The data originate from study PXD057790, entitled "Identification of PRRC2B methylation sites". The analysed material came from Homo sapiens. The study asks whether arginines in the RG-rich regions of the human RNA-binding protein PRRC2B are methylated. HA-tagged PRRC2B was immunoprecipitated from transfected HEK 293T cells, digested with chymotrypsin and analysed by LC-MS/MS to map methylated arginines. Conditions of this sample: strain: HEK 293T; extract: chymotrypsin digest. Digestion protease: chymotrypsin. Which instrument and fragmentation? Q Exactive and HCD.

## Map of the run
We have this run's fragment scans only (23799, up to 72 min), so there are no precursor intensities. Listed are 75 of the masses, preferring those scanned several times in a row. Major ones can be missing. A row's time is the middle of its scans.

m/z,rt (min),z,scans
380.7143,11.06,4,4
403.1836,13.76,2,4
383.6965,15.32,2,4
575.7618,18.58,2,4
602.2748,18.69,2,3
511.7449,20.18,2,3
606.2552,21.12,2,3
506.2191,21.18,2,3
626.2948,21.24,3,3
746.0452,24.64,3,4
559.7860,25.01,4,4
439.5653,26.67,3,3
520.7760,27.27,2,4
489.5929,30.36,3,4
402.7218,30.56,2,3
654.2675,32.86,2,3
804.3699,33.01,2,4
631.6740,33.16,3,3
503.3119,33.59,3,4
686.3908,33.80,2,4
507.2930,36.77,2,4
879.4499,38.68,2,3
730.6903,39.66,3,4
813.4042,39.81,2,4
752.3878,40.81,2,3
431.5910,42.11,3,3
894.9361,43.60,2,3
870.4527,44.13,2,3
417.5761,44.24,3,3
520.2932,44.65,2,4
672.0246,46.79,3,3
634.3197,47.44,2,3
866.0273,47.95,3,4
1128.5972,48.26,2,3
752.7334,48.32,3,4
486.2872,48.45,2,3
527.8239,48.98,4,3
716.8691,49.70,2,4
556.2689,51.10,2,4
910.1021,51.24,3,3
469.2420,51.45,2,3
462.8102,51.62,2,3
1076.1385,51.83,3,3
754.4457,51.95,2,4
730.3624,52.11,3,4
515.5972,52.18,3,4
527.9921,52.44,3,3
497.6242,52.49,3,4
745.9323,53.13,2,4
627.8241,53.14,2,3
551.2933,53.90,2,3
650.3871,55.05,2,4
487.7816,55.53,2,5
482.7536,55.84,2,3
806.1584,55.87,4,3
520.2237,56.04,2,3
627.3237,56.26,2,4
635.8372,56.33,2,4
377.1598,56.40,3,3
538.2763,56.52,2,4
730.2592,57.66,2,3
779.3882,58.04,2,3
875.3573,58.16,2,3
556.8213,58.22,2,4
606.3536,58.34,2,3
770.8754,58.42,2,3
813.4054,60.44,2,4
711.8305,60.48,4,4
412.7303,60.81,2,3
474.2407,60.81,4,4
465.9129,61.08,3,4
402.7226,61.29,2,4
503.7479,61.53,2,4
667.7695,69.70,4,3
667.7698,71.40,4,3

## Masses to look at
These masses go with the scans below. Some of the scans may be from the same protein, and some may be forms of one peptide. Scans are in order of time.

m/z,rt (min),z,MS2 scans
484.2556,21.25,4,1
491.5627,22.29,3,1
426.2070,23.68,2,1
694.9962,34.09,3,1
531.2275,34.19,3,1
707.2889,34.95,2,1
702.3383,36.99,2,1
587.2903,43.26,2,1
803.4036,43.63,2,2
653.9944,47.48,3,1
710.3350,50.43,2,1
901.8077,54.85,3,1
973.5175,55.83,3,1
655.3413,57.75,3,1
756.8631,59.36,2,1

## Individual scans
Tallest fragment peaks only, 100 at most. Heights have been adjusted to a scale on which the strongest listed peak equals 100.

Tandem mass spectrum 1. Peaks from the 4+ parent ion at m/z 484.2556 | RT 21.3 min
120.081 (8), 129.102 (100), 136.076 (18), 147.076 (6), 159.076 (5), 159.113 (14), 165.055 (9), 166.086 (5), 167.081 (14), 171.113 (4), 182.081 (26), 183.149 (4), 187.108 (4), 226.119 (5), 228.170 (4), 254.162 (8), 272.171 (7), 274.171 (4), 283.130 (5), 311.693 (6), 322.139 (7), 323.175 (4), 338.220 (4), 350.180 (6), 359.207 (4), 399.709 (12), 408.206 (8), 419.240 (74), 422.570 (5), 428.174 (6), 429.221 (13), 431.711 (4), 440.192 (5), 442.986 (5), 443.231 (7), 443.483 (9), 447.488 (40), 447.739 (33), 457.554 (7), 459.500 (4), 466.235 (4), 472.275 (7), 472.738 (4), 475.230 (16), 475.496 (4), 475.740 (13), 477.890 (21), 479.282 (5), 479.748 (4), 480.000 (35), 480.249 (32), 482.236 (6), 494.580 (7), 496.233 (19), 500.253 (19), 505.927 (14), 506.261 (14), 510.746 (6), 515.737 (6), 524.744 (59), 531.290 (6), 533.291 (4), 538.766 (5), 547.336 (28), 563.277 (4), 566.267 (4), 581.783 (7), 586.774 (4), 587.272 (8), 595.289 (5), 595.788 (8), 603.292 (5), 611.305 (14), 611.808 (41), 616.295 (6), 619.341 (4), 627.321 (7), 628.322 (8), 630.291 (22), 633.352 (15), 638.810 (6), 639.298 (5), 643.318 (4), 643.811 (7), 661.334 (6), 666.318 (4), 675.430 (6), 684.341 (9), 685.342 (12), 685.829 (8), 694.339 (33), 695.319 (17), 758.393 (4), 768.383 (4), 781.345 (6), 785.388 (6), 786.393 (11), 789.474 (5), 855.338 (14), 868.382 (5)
Peptide call: GRGR[+14.0157]EEYEGPNKKPRF
Reliability: toss-up
Also possible: GR[+14.0157]GREEYEGPNKKPRF [toss-up]
Same sequence; the site is what is uncertain.
Source protein: Splicing factor, proline- and glutamine-rich (SFPQ, P23246), if the peptide is right
Assigned peaks for the leading candidate:
166.086	y1 +F
419.240	y3 +PR
547.336	y4 +K
274.171	y4++
675.430	y5 +K
338.220	y5++
789.474	y6 +N
472.275	y8++ +GP
350.180	b6++
431.711	b7++ +Y
496.233	b8++ +E
524.744	b9++ +G
630.291	b11++ +PN
694.339	b12++ +K
758.393	b13++ +K
505.927	b13+++
515.737	b9-H2O++
685.829	b12-NH3++
479.748	precursor-H2O++++
480.000	precursor-NH3++++
120.081	imm(F)
136.076	imm(Y)
480.249	precursor-NH3++++ iso1
506.261	b13+++ iso1

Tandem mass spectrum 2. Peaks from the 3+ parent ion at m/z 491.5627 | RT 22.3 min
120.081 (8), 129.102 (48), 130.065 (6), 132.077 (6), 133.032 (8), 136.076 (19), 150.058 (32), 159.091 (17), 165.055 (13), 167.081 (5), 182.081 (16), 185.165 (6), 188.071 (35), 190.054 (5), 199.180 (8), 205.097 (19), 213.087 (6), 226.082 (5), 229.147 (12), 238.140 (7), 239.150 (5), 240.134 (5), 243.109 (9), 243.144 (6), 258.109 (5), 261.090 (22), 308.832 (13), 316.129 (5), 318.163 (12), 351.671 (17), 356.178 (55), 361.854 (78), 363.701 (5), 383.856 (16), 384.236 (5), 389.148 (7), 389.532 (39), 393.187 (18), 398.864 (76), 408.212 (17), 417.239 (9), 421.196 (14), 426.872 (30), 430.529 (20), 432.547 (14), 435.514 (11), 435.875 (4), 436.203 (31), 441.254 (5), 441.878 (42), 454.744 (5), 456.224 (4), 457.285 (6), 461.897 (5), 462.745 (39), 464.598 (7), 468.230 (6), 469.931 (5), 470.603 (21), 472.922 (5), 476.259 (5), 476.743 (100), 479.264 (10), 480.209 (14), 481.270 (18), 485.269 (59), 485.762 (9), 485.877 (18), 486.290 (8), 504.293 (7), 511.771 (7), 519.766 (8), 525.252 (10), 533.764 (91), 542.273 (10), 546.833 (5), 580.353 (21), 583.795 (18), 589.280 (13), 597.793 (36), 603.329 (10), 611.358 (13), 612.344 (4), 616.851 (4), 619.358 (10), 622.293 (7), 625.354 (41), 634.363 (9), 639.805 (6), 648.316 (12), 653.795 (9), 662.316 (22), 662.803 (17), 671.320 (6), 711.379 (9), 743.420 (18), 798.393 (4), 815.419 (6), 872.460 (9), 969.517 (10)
Peptide call: RRMEELHNQEM
Reliability: near certain
Source protein: Splicing factor, proline- and glutamine-rich (SFPQ, P23246)
Assigned peaks:
150.058	y1 +M
351.671	b5++
815.419	b6 +L
408.212	b6++
476.743	b7++ +H
533.764	b8++ +N
597.793	b9++ +Q
662.316	b10++ +E
261.090	y2-H2O
389.148	y3-H2O
798.393	b6-NH3
468.230	b7-NH3++
525.252	b8-NH3++
589.280	b9-NH3++
653.795	b10-NH3++

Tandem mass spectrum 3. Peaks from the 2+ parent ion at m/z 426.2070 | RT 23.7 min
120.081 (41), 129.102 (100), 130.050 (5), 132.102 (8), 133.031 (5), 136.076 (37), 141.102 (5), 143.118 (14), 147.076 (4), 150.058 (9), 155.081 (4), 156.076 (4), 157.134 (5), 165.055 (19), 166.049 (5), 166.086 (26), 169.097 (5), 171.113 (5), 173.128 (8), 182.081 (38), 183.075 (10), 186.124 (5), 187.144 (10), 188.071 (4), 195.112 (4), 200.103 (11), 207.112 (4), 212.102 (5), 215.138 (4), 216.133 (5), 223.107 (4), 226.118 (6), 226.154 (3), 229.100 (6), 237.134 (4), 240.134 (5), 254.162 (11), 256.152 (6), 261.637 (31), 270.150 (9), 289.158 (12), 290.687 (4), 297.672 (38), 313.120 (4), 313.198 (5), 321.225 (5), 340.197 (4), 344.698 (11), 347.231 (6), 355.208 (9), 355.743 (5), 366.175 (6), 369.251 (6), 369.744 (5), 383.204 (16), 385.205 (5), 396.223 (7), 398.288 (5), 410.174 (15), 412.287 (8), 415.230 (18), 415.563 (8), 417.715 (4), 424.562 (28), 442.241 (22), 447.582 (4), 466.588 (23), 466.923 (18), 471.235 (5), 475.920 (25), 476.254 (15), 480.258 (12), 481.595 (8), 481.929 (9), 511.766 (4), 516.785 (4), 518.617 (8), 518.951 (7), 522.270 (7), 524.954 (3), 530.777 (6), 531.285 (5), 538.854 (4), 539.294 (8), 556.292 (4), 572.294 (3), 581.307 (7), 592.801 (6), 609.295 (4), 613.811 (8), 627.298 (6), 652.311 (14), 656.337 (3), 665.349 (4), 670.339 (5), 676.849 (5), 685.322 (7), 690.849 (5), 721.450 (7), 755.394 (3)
Peptide call: AQKNPMY
Reliability: near certain
Source protein: Splicing factor, proline- and glutamine-rich (SFPQ, P23246)
Assigned peaks:
182.081	y1 +Y
313.120	y2 +M
410.174	y3 +P
652.311	y5 +KN
200.103	b2 +AQ
442.241	b4 +KN
539.294	b5 +P
270.150	b5++
670.339	b6 +M
183.075	b2-NH3
522.270	b5-NH3
261.637	b5-NH3++
340.197	internal-KNP
471.235	internal-KNPM
136.076	imm(Y)

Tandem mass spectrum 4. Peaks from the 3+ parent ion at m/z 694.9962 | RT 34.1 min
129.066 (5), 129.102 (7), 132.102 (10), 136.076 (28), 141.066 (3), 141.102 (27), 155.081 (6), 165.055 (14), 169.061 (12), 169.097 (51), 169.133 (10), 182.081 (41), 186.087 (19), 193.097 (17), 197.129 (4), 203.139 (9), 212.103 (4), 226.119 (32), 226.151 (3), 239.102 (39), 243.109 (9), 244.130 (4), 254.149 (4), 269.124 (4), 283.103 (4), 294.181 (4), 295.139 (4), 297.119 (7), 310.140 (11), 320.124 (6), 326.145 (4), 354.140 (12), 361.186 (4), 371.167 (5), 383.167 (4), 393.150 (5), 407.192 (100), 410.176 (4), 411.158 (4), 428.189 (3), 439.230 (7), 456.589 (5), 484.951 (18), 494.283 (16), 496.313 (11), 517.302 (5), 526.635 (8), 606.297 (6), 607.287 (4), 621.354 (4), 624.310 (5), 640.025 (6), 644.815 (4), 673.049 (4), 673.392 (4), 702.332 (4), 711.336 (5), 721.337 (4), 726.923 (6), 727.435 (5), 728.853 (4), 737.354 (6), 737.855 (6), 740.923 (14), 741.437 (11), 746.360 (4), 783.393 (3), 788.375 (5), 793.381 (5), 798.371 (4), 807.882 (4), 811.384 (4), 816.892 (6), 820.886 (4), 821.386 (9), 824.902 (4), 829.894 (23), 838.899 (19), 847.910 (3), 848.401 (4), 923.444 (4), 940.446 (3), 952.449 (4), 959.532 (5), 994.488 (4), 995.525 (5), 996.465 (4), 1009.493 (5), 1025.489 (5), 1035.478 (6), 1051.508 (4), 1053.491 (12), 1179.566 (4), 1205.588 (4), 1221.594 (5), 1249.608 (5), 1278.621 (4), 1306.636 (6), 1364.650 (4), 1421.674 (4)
Peptide call: GQGGAGPVGGQGPRGMGPGTPAGY
Reliability: near certain
Source protein: Splicing factor, proline- and glutamine-rich (SFPQ, P23246)
Assigned peaks:
182.081	y1 +Y
239.102	y2 +G
310.140	y3 +A
407.192	y4 +P
186.087	b2 +GQ
243.109	b3 +G
371.167	b5 +GA
428.189	b6 +G
624.310	b8 +PV
1364.650	b16
1421.674	b17 +G
711.336	b17++
788.375	b19++ +PG
838.899	b20++ +T
847.910	y19-H2O++
940.446	y22-H2O++
169.061	b2-NH3
283.103	b4-NH3
354.140	b5-NH3
410.176	b6-H2O
411.158	b6-NH3
606.297	b8-H2O
607.287	b8-NH3
848.401	b11-H2O
702.332	b17-H2O++
829.894	b20-H2O++
129.066	internal-GA
141.102	internal-PA-CO
155.081	internal-GP
169.097	internal-PA
169.133	internal-PV-CO
197.129	internal-PV
212.103	internal-GPG
226.119	internal-AGP
254.149	internal-GPV
439.230	internal-PVGGQ
136.076	imm(Y)

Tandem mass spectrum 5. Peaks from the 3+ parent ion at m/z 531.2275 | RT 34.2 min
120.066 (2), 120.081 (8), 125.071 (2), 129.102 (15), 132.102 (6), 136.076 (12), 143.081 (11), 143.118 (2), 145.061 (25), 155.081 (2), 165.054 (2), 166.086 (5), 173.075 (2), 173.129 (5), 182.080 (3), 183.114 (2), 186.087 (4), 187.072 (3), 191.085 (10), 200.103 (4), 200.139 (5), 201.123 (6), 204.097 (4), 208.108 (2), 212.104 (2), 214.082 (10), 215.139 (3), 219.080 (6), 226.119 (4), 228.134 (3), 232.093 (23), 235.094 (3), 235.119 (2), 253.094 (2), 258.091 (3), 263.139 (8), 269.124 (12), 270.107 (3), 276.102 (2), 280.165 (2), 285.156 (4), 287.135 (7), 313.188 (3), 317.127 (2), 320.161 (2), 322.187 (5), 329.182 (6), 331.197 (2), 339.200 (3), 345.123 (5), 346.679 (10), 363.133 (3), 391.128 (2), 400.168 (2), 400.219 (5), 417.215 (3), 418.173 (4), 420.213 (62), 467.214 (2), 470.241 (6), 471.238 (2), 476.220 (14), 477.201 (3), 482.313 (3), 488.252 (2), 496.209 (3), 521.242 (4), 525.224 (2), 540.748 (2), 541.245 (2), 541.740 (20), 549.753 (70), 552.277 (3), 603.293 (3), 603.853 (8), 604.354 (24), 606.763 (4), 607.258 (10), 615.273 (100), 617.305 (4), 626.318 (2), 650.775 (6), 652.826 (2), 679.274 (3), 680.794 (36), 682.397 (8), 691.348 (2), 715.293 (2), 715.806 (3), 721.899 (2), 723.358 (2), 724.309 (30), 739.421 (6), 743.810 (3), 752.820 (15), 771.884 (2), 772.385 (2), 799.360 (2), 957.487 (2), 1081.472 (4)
Peptide call: SGSMMGSDMRTERF
Reliability: near certain
Source protein: Splicing factor, proline- and glutamine-rich (SFPQ, P23246)
Assigned peaks:
166.086	y1 +F
322.187	y2 +R
226.119	y3++ +E
552.277	y4 +T
420.213	y6++ +MR
521.242	y8++ +SD
549.753	y9++ +G
615.273	y10++ +M
680.794	y11++ +M
724.309	y12++ +S
752.820	y13++ +G
145.061	b2 +SG
232.093	b3 +S
363.133	b4 +M
691.348	y5-NH3
1081.472	y9-NH3
540.748	y9-H2O++
541.245	y9-NH3++
606.763	y10-NH3++
743.810	y13-H2O++
214.082	b3-H2O
345.123	b4-H2O
204.097	a3
525.224	precursor-H2O+++
191.085	internal-SM-CO
219.080	internal-SM
258.091	internal-GSM-H2O
276.102	internal-GSM
391.128	internal-MGSD
120.081	imm(F)

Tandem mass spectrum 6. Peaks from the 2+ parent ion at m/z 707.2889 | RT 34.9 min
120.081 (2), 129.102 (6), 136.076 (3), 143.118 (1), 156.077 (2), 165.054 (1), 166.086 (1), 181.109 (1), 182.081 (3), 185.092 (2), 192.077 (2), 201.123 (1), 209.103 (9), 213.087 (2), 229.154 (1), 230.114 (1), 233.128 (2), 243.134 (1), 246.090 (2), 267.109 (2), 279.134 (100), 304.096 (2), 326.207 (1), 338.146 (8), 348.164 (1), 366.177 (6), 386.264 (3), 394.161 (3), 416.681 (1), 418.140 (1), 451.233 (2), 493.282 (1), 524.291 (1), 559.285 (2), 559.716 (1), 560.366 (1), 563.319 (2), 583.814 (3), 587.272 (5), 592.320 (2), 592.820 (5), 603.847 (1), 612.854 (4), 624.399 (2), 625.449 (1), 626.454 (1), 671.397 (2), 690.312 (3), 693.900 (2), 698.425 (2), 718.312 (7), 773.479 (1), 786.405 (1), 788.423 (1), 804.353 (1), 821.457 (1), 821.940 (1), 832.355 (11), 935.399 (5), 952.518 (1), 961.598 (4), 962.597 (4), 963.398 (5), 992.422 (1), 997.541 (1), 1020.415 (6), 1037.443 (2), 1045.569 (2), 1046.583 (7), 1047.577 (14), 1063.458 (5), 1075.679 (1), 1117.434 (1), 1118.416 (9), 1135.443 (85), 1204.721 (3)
Peptide call: RMGGGGAMNMGDPY
Reliability: near certain
Source protein: Splicing factor, proline- and glutamine-rich (SFPQ, P23246)
Assigned peaks:
182.081	y1 +Y
279.134	y2 +P
394.161	y3 +D
587.272	b7
718.312	b8 +M
832.355	b9 +N
416.681	b9++
963.398	b10 +M
1020.415	b11 +G
1135.443	b12 +D
1117.434	b12-H2O
1118.416	b12-NH3
559.716	b12-NH3++
690.312	a8
935.399	a10
992.422	a11
185.092	internal-DP-CO
213.087	internal-DP
246.090	internal-MN
304.096	internal-MGD
418.140	internal-NMGD
136.076	imm(Y)

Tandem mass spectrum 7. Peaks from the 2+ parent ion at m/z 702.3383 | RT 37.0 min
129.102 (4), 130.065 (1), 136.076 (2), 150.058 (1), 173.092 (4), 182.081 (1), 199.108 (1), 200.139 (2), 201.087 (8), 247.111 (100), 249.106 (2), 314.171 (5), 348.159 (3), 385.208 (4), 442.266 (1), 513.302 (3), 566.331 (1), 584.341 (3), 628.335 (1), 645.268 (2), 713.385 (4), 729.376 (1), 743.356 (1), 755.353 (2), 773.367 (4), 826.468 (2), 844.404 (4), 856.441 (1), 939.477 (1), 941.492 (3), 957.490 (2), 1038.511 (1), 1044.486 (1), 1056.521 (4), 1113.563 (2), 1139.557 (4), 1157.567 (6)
Peptide call: AEIAKAELDDTPM
Reliability: near certain
Source protein: Splicing factor, proline- and glutamine-rich (SFPQ, P23246)
Assigned peaks:
150.058	y1 +M
247.111	y2 +P
348.159	y3 +T
201.087	b2 +AE
314.171	b3 +I
385.208	b4 +A
513.302	b5 +K
584.341	b6 +A
713.385	b7 +E
826.468	b8 +L
941.492	b9 +D
1056.521	b10 +D
1157.567	b11 +T
566.331	b6-H2O
1038.511	b10-H2O
1139.557	b11-H2O
173.092	a2
199.108	internal-TP
200.139	internal-AK
442.266	internal-EIAK

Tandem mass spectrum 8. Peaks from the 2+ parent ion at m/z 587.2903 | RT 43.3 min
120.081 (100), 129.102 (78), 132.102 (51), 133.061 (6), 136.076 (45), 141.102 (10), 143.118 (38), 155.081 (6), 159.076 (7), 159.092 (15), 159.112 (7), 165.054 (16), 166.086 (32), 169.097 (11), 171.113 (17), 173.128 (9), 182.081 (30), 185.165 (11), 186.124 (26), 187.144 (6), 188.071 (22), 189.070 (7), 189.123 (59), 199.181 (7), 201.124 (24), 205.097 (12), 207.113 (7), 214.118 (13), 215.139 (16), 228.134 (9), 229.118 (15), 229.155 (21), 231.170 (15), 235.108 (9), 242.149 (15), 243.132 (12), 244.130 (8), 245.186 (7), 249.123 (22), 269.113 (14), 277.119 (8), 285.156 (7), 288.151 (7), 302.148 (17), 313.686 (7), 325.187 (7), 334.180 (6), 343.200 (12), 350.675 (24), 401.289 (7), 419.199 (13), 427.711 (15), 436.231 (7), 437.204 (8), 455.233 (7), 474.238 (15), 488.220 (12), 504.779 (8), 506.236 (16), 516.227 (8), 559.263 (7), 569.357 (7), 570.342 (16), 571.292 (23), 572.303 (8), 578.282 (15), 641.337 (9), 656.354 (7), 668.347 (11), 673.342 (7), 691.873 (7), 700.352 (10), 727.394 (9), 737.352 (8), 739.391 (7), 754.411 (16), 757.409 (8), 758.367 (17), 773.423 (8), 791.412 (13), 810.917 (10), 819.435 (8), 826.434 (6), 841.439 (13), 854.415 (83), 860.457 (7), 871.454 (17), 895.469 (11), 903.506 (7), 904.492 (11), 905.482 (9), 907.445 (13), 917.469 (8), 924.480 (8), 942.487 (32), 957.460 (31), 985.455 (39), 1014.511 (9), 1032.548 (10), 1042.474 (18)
Peptide call: DFRSPPPGMGL
Reliability: near certain
Source protein: Splicing factor, proline- and glutamine-rich (SFPQ, P23246)
Assigned peaks:
132.102	y1 +L
189.123	y2 +G
474.238	y5 +PGM
571.292	y6 +P
668.347	y7 +P
419.199	b3 +DFR
506.236	b4 +S
302.148	b5++ +P
350.675	b6++ +P
854.415	b8 +PG
427.711	b8++
985.455	b9 +M
1042.474	b10 +G
171.113	y2-H2O
488.220	b4-H2O
235.108	a2
957.460	a9
578.282	precursor-H2O++
120.081	imm(F)

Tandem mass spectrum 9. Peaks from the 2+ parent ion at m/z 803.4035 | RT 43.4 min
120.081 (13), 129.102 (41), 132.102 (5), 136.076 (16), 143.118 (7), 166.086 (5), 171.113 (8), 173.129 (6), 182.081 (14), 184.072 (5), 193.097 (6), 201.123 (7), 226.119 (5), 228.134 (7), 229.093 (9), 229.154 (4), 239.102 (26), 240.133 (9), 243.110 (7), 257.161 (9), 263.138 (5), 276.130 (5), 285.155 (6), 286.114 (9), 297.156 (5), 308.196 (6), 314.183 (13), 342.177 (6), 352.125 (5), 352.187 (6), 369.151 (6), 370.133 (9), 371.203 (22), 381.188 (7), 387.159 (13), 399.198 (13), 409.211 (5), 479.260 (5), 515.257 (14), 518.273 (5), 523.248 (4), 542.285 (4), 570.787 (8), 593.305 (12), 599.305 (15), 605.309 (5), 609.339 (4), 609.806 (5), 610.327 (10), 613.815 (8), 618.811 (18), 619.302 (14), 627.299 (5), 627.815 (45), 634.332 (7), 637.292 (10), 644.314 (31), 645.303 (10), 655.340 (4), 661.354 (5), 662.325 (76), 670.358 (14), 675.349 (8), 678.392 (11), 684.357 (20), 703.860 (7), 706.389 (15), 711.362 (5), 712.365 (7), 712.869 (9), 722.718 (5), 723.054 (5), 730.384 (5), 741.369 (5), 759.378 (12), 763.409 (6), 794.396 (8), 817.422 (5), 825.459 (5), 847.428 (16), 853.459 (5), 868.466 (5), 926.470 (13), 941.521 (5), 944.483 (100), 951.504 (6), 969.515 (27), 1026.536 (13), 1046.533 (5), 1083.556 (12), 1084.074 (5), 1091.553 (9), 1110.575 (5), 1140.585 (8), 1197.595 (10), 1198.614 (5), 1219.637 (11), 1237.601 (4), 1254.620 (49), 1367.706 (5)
Peptide call: GSGGQKFPPLGGGGGIGY
Reliability: near certain
Source protein: Splicing factor, proline- and glutamine-rich (SFPQ, P23246)
Assigned peaks:
182.081	y1 +Y
239.102	y2 +G
352.187	y3 +I
409.211	y4 +G
523.248	y6 +GG
637.292	y8 +GG
847.428	y10 +PL
944.483	y11 +P
1091.553	y12 +F
1219.637	y13 +K
610.327	y13++
387.159	b5
515.257	b6 +K
662.325	b7 +F
759.378	b8 +P
969.515	b10 +PL
1026.536	b11 +G
1083.556	b12 +G
542.285	b12++
1140.585	b13 +G
570.787	b13++
1197.595	b14 +G
599.305	b14++
1254.620	b15 +G
627.815	b15++
1367.706	b16 +I
684.357	b16++
712.869	b17++ +G
184.072	b3-H2O
369.151	b5-H2O
370.133	b5-NH3
644.314	b7-H2O
645.303	b7-NH3
741.369	b8-H2O
951.504	b10-H2O
1237.601	b15-NH3
618.811	b15-H2O++
619.302	b15-NH3++
675.349	b16-H2O++
703.860	b17-H2O++
634.332	a7
941.521	a10
794.396	precursor-H2O++
143.118	internal-LG-CO
171.113	internal-LG
228.134	internal-LGG
229.093	internal-GGGG
243.110	internal-GGQ
257.161	internal-QK
285.155	internal-LGGG
308.196	internal-PPL
314.183	internal-GQK
371.203	internal-GGQK
479.260	internal-PPLGGG
120.081	imm(F)
136.076	imm(Y)

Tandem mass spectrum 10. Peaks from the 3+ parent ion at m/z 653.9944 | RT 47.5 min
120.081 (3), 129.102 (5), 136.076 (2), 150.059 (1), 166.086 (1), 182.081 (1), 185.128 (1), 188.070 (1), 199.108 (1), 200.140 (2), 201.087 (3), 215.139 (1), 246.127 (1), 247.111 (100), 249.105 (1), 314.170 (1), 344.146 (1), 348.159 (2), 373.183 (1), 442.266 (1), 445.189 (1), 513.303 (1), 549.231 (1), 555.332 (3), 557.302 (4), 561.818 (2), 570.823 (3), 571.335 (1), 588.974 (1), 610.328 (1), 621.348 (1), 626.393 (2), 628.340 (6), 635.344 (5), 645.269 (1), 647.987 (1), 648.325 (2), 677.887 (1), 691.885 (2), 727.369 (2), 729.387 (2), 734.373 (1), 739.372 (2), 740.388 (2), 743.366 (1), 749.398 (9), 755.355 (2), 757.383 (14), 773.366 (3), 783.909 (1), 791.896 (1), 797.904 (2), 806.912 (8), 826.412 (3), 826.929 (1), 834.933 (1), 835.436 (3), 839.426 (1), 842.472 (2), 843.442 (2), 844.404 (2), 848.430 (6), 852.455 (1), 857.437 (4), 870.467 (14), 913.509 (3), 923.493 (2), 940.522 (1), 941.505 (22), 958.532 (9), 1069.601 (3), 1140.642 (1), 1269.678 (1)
Compared with scan 7, this peptide measures about 556.30 Da heavier. Recurring here: that scan's y1, y2 and y3. Moved by the same mass: that scan's b2 to 757.383 (b7 here), b3 to 870.467 (b8 here), b4 to 941.505 (b9 here), b5 to 1069.601 (b10 here), b6 to 1140.642 (b11 here).
Peptide call: ESRALAEIAKAELDDTPM
Reliability: near certain
Source protein: Splicing factor, proline- and glutamine-rich (SFPQ, P23246)
Assigned peaks:
150.059	y1 +M
247.111	y2 +P
348.159	y3 +T
373.183	b3 +ESR
557.302	b5 +AL
628.340	b6 +A
757.383	b7 +E
870.467	b8 +I
941.505	b9 +A
1069.601	b10 +K
1140.642	b11 +A
570.823	b11++
1269.678	b12 +E
635.344	b12++
691.885	b13++ +L
749.398	b14++ +D
806.912	b15++ +D
857.437	b16++ +T
610.328	b6-H2O
739.372	b7-H2O
852.455	b8-H2O
923.493	b9-H2O
561.818	b11-H2O++
740.388	b14-H2O++
797.904	b15-H2O++
848.430	b16-H2O++
729.387	a7
842.472	a8
913.509	a9
647.987	precursor-H2O+++
648.325	precursor-NH3+++
185.128	internal-AL
199.108	internal-TP
200.140	internal-AK
201.087	internal-AE
314.170	internal-LAE
344.146	internal-LDD
442.266	internal-EIAK
445.189	internal-LDDT

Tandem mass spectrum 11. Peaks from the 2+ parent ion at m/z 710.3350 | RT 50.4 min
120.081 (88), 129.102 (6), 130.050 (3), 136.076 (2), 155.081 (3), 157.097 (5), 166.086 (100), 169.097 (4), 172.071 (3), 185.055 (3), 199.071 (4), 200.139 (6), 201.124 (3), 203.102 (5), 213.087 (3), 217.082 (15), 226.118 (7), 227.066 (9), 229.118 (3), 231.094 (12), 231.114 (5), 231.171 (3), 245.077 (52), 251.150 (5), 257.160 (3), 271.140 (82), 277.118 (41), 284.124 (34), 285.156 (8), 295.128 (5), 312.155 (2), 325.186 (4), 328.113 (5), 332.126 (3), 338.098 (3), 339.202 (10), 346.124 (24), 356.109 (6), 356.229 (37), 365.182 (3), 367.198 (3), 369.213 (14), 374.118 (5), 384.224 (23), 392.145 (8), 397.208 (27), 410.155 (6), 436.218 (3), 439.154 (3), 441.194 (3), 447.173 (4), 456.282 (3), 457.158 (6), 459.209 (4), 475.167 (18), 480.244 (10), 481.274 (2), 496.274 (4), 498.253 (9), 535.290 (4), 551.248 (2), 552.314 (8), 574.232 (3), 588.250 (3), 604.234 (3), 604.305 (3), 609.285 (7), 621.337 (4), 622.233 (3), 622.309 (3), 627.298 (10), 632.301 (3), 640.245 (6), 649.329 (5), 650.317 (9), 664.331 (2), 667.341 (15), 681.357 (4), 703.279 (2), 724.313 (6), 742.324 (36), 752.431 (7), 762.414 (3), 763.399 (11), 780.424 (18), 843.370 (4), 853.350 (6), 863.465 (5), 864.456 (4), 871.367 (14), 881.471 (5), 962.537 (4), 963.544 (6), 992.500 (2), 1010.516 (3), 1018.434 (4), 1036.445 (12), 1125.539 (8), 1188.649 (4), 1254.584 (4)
Peptide call: VGNLPADITEDEF
Reliability: near certain
Source protein: Splicing factor, proline- and glutamine-rich (SFPQ, P23246)
Assigned peaks:
166.086	y1 +F
295.128	y2 +E
410.155	y3 +D
640.245	y5 +TE
1036.445	y9
157.097	b2 +VG
271.140	b3 +N
384.224	b4 +L
481.274	b5 +P
552.314	b6 +A
667.341	b7 +D
780.424	b8 +I
881.471	b9 +T
1010.516	b10 +E
1125.539	b11 +D
1254.584	b12 +E
277.118	y2-H2O
392.145	y3-H2O
622.233	y5-H2O
1018.434	y9-H2O
367.198	b4-NH3
535.290	b6-NH3
649.329	b7-H2O
650.317	b7-NH3
762.414	b8-H2O
763.399	b8-NH3
863.465	b9-H2O
992.500	b10-H2O
129.102	a2
356.229	a4
752.431	a8
169.097	internal-PA
172.071	internal-GN
201.124	internal-DI-CO
217.082	internal-ED-CO
227.066	internal-ED-H2O
229.118	internal-DI
245.077	internal-ED
284.124	internal-PAD
285.156	internal-GNL
325.186	internal-NLP
328.113	internal-TED-H2O
346.124	internal-TED
356.109	internal-EDE-H2O
374.118	internal-EDE
397.208	internal-LPAD
459.209	internal-DITE
475.167	internal-TEDE
498.253	internal-PADIT
627.298	internal-PADITE
120.081	imm(F)

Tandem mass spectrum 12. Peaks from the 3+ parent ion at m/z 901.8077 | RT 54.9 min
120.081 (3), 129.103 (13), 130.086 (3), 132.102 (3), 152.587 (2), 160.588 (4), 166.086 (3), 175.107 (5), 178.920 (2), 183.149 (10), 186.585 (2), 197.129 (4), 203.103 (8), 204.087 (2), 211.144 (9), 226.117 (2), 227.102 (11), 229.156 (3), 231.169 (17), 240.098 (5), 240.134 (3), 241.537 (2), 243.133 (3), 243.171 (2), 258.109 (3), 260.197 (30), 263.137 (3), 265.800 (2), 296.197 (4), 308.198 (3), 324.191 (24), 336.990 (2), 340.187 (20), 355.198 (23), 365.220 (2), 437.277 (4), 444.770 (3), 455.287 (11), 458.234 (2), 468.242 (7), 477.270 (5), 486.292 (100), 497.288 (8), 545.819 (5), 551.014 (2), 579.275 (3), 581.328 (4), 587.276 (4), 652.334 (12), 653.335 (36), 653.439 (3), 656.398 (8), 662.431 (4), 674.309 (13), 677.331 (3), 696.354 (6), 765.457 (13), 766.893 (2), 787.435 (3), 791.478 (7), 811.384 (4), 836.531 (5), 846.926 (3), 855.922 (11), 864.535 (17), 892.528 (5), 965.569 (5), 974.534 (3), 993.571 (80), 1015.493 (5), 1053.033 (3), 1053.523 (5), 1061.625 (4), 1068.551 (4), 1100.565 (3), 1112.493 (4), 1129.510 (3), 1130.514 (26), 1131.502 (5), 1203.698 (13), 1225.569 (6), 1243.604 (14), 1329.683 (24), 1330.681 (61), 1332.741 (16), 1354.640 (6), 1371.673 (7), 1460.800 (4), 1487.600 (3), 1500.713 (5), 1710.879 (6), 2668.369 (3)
Peptide call: TTPRPVIVEPLEQLDDEDGLPEKL
Reliability: near certain
Source protein: Splicing factor, proline- and glutamine-rich (SFPQ, P23246)
Assigned peaks:
132.102	y1 +L
260.197	y2 +K
486.292	y4 +PE
656.398	y6 +GL
1015.493	y9 +DED
1130.514	y10 +D
1243.604	y11 +L
1371.673	y12 +Q
1500.713	y13 +E
855.922	y15++ +PL
203.103	b2 +TT
765.457	b7
864.535	b8 +V
993.571	b9 +E
497.288	b9++
545.819	b10++ +P
1203.698	b11 +L
1332.741	b12 +E
1460.800	b13 +Q
787.435	b14++ +L
1053.033	b19++
243.171	y2-NH3
1112.493	y10-H2O
1354.640	y12-NH3
677.331	y12-H2O++
846.926	y15-H2O++
1100.565	b20-H2O++
175.107	a2
836.531	a8
183.149	internal-PL-CO
197.129	internal-PV
211.144	internal-PL
227.102	internal-EP
240.098	internal-EQ-H2O
243.133	internal-LE
258.109	internal-EQ
340.187	internal-EPL
355.198	internal-PEK
468.242	internal-PLEQ
581.328	internal-PLEQL
662.431	internal-PRPVIV
696.354	internal-PLEQLD

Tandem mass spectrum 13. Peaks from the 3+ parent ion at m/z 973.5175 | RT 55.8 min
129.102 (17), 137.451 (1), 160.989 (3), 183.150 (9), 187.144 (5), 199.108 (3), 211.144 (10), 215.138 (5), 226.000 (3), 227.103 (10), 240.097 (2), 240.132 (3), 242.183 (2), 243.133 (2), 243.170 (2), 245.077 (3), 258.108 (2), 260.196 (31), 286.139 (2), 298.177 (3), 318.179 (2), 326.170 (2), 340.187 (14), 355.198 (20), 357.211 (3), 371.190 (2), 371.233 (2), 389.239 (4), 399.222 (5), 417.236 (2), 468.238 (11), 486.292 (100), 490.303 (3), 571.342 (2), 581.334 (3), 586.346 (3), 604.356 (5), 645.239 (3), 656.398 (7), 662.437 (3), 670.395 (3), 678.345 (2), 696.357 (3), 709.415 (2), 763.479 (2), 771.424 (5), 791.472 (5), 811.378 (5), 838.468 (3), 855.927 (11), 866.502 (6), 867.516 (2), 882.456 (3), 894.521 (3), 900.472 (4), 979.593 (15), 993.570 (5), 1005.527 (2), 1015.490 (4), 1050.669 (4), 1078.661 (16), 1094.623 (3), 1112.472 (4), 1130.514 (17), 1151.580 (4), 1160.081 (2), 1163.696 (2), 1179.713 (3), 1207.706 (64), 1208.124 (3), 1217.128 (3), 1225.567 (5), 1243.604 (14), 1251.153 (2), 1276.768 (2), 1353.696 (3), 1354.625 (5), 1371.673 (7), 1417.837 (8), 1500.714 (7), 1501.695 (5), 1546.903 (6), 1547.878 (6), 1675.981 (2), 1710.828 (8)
Peptide call: LTTTPRPVIVEPLEQLDDEDGLPEKL via the M+1 peak
Reliability: near certain
Source protein: Splicing factor, proline- and glutamine-rich (SFPQ, P23246)
Assigned peaks:
260.196	y2 +KL
389.239	y3 +E
486.292	y4 +P
656.398	y6 +GL
771.424	y7 +D
900.472	y8 +E
1015.490	y9 +D
1130.514	y10 +D
1243.604	y11 +L
1371.673	y12 +Q
1500.714	y13 +E
1710.828	y15 +PL
855.927	y15++
1251.153	y22++
215.138	b2 +LT
417.236	b4 +TT
670.395	b6 +PR
866.502	b8 +PV
979.593	b9 +I
490.303	b9++
1078.661	b10 +V
1207.706	b11 +E
604.356	b11++
1417.837	b13 +PL
709.415	b13++
1546.903	b14 +E
894.521	b16++ +QL
1160.081	b21++
243.170	y2-NH3
371.233	y3-H2O
882.456	y8-H2O
1354.625	y12-NH3
298.177	b3-H2O
399.222	b4-H2O
1151.580	b21-NH3++
1208.124	b22-NH3++
187.144	a2
1050.669	a10
1179.713	a11
183.150	internal-PL-CO
199.108	internal-TP
211.144	internal-PL
227.103	internal-EP
240.097	internal-EQ-H2O
243.133	internal-LE
245.077	internal-DE
258.108	internal-EQ
286.139	internal-DGL
326.170	internal-VEP
340.187	internal-EPL
355.198	internal-PEK
371.190	internal-LEQ
662.437	internal-PRPVIV
696.357	internal-PLEQLD

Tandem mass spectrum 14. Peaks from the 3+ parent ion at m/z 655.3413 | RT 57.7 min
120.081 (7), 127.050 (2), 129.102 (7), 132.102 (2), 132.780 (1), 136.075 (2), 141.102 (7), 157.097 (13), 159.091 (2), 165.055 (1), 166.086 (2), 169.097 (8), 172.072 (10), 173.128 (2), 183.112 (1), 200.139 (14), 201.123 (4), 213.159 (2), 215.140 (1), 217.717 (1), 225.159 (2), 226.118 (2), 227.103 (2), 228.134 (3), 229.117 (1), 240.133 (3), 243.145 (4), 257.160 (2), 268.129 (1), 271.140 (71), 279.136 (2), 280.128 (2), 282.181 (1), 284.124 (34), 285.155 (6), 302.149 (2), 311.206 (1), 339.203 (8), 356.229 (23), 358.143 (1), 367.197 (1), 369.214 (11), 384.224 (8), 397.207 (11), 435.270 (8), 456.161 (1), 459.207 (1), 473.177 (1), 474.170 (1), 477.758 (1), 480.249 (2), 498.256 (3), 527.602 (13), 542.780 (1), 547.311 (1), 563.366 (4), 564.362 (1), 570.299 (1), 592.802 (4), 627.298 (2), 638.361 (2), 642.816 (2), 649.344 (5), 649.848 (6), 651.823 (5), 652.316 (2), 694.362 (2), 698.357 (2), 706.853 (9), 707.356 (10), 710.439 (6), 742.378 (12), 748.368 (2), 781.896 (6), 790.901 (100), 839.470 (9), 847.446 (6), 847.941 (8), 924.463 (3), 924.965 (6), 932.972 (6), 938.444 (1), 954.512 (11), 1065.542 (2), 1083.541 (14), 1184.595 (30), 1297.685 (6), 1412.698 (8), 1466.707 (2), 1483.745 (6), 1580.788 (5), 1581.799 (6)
Relative to scan 11, the neutral mass is about 544.35 Da heavier. The peaks in common include scan 11's b2, b3, b4 and y1. Moved by the same mass: scan 11's y2 to 839.470 (y6 here), y3 to 954.512 (y7 here), y5 to 1184.595 (y9 here), y9 to 1580.788 (y13 here).
Peptide call: VGNLPADITEDEFKRLF
Reliability: near certain
Source protein: Splicing factor, proline- and glutamine-rich (SFPQ, P23246)
Assigned peaks:
166.086	y1 +F
435.270	y3 +RL
563.366	y4 +K
710.439	y5 +F
839.470	y6 +E
954.512	y7 +D
477.758	y7++
1083.541	y8 +E
1184.595	y9 +T
592.802	y9++
1297.685	y10 +I
649.344	y10++
1412.698	y11 +D
706.853	y11++
1483.745	y12 +A
742.378	y12++
1580.788	y13 +P
790.901	y13++
847.446	y14++ +L
932.972	y16++ +GN
157.097	b2 +VG
271.140	b3 +N
384.224	b4 +L
1065.542	y8-H2O
1466.707	y12-NH3
781.896	y13-H2O++
924.463	y16-NH3++
367.197	b4-NH3
129.102	a2
243.145	a3
356.229	a4
141.102	internal-PA-CO
169.097	internal-PA
172.072	internal-GN
200.139	internal-NL-CO
201.123	internal-DI-CO
215.140	internal-IT
228.134	internal-NL
229.117	internal-DI
282.181	internal-LPA
284.124	internal-PAD
285.155	internal-GNL
397.207	internal-LPAD
459.207	internal-DITE
498.256	internal-PADIT
627.298	internal-PADITE
120.081	imm(F)
649.848	y10++ iso1
707.356	y11++ iso1
847.941	y14++ iso1
924.965	y16-NH3++ iso1
1581.799	y13 iso1

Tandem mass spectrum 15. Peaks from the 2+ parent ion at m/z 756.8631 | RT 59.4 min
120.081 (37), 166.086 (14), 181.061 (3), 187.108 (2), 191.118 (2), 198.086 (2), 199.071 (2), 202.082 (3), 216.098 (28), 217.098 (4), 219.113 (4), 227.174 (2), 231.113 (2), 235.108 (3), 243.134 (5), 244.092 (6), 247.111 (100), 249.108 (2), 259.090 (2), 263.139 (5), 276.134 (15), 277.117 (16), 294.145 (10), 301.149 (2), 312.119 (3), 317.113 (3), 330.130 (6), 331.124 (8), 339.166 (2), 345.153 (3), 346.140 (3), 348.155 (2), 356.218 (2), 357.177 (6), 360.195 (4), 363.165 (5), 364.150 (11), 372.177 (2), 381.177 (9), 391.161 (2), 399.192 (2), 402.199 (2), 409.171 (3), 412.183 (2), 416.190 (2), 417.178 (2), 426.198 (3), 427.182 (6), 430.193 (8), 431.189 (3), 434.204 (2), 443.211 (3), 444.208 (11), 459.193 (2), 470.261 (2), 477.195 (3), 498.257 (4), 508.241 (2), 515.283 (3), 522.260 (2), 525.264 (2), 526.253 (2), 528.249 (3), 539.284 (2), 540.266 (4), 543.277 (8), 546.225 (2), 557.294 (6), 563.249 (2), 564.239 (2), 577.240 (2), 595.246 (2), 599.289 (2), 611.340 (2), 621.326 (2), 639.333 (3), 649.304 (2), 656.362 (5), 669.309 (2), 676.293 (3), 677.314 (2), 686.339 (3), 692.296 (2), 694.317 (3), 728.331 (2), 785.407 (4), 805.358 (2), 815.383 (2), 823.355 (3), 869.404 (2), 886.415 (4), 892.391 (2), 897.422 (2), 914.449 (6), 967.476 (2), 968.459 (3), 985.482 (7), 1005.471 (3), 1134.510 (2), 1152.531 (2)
Peptide call: VSNELLEEAFSQF
Reliability: near certain
Source protein: Splicing factor, proline- and glutamine-rich (SFPQ, P23246)
Assigned peaks:
166.086	y1 +F
294.145	y2 +Q
381.177	y3 +S
528.249	y4 +F
728.331	y6 +EA
187.108	b2 +VS
301.149	b3 +N
430.193	b4 +E
543.277	b5 +L
656.362	b6 +L
785.407	b7 +E
914.449	b8 +E
985.482	b9 +A
276.134	y2-H2O
277.117	y2-NH3
363.165	y3-H2O
364.150	y3-NH3
412.183	b4-H2O
525.264	b5-H2O
526.253	b5-NH3
639.333	b6-NH3
897.422	b8-NH3
967.476	b9-H2O
968.459	b9-NH3
402.199	a4
515.283	a5
312.119	internal-EEA-H2O
330.130	internal-EEA
331.124	internal-SNE
339.166	internal-NEL-H2O
348.155	internal-EAF
356.218	internal-ELL
357.177	internal-NEL
372.177	internal-LEE
434.204	internal-AFSQ
443.211	internal-LEEA
444.208	internal-SNEL
470.261	internal-NELL
477.195	internal-EEAF
120.081	imm(F)

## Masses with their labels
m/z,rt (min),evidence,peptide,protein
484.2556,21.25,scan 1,GRGR[+14.0157]EEYEGPNKKPRF (only a guess),"SFPQ, if the peptide is right"
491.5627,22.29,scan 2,RRMEELHNQEM,SFPQ
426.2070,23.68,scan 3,AQKNPMY,SFPQ
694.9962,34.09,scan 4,GQGGAGPVGGQGPRGMGPGTPAGY,SFPQ
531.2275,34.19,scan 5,SGSMMGSDMRTERF,SFPQ
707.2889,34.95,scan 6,RMGGGGAMNMGDPY,SFPQ
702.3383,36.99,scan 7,AEIAKAELDDTPM,SFPQ
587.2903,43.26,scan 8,DFRSPPPGMGL,SFPQ
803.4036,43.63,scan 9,GSGGQKFPPLGGGGGIGY,SFPQ
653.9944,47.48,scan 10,ESRALAEIAKAELDDTPM,SFPQ
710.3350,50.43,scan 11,VGNLPADITEDEF,SFPQ
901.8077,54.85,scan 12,TTPRPVIVEPLEQLDDEDGLPEKL,SFPQ
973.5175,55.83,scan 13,LTTTPRPVIVEPLEQLDDEDGLPEKL via the M+1 peak,SFPQ
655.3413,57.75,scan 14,VGNLPADITEDEFKRLF,SFPQ
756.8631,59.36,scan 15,VSNELLEEAFSQF,SFPQ

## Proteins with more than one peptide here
- Scans 2, 3, 4, 5, 6, 7, 8, 9, 10, 11, 12, 13, 14 and 15: 14 peptides of Splicing factor, proline- and glutamine-rich (SFPQ, P23246). These scans cover residues 30-40, 301-317, 340-357, 382-394, 438-470, 547-557, 611-642 and 654-691 of its 707 residues. Scan 1 may belong here too.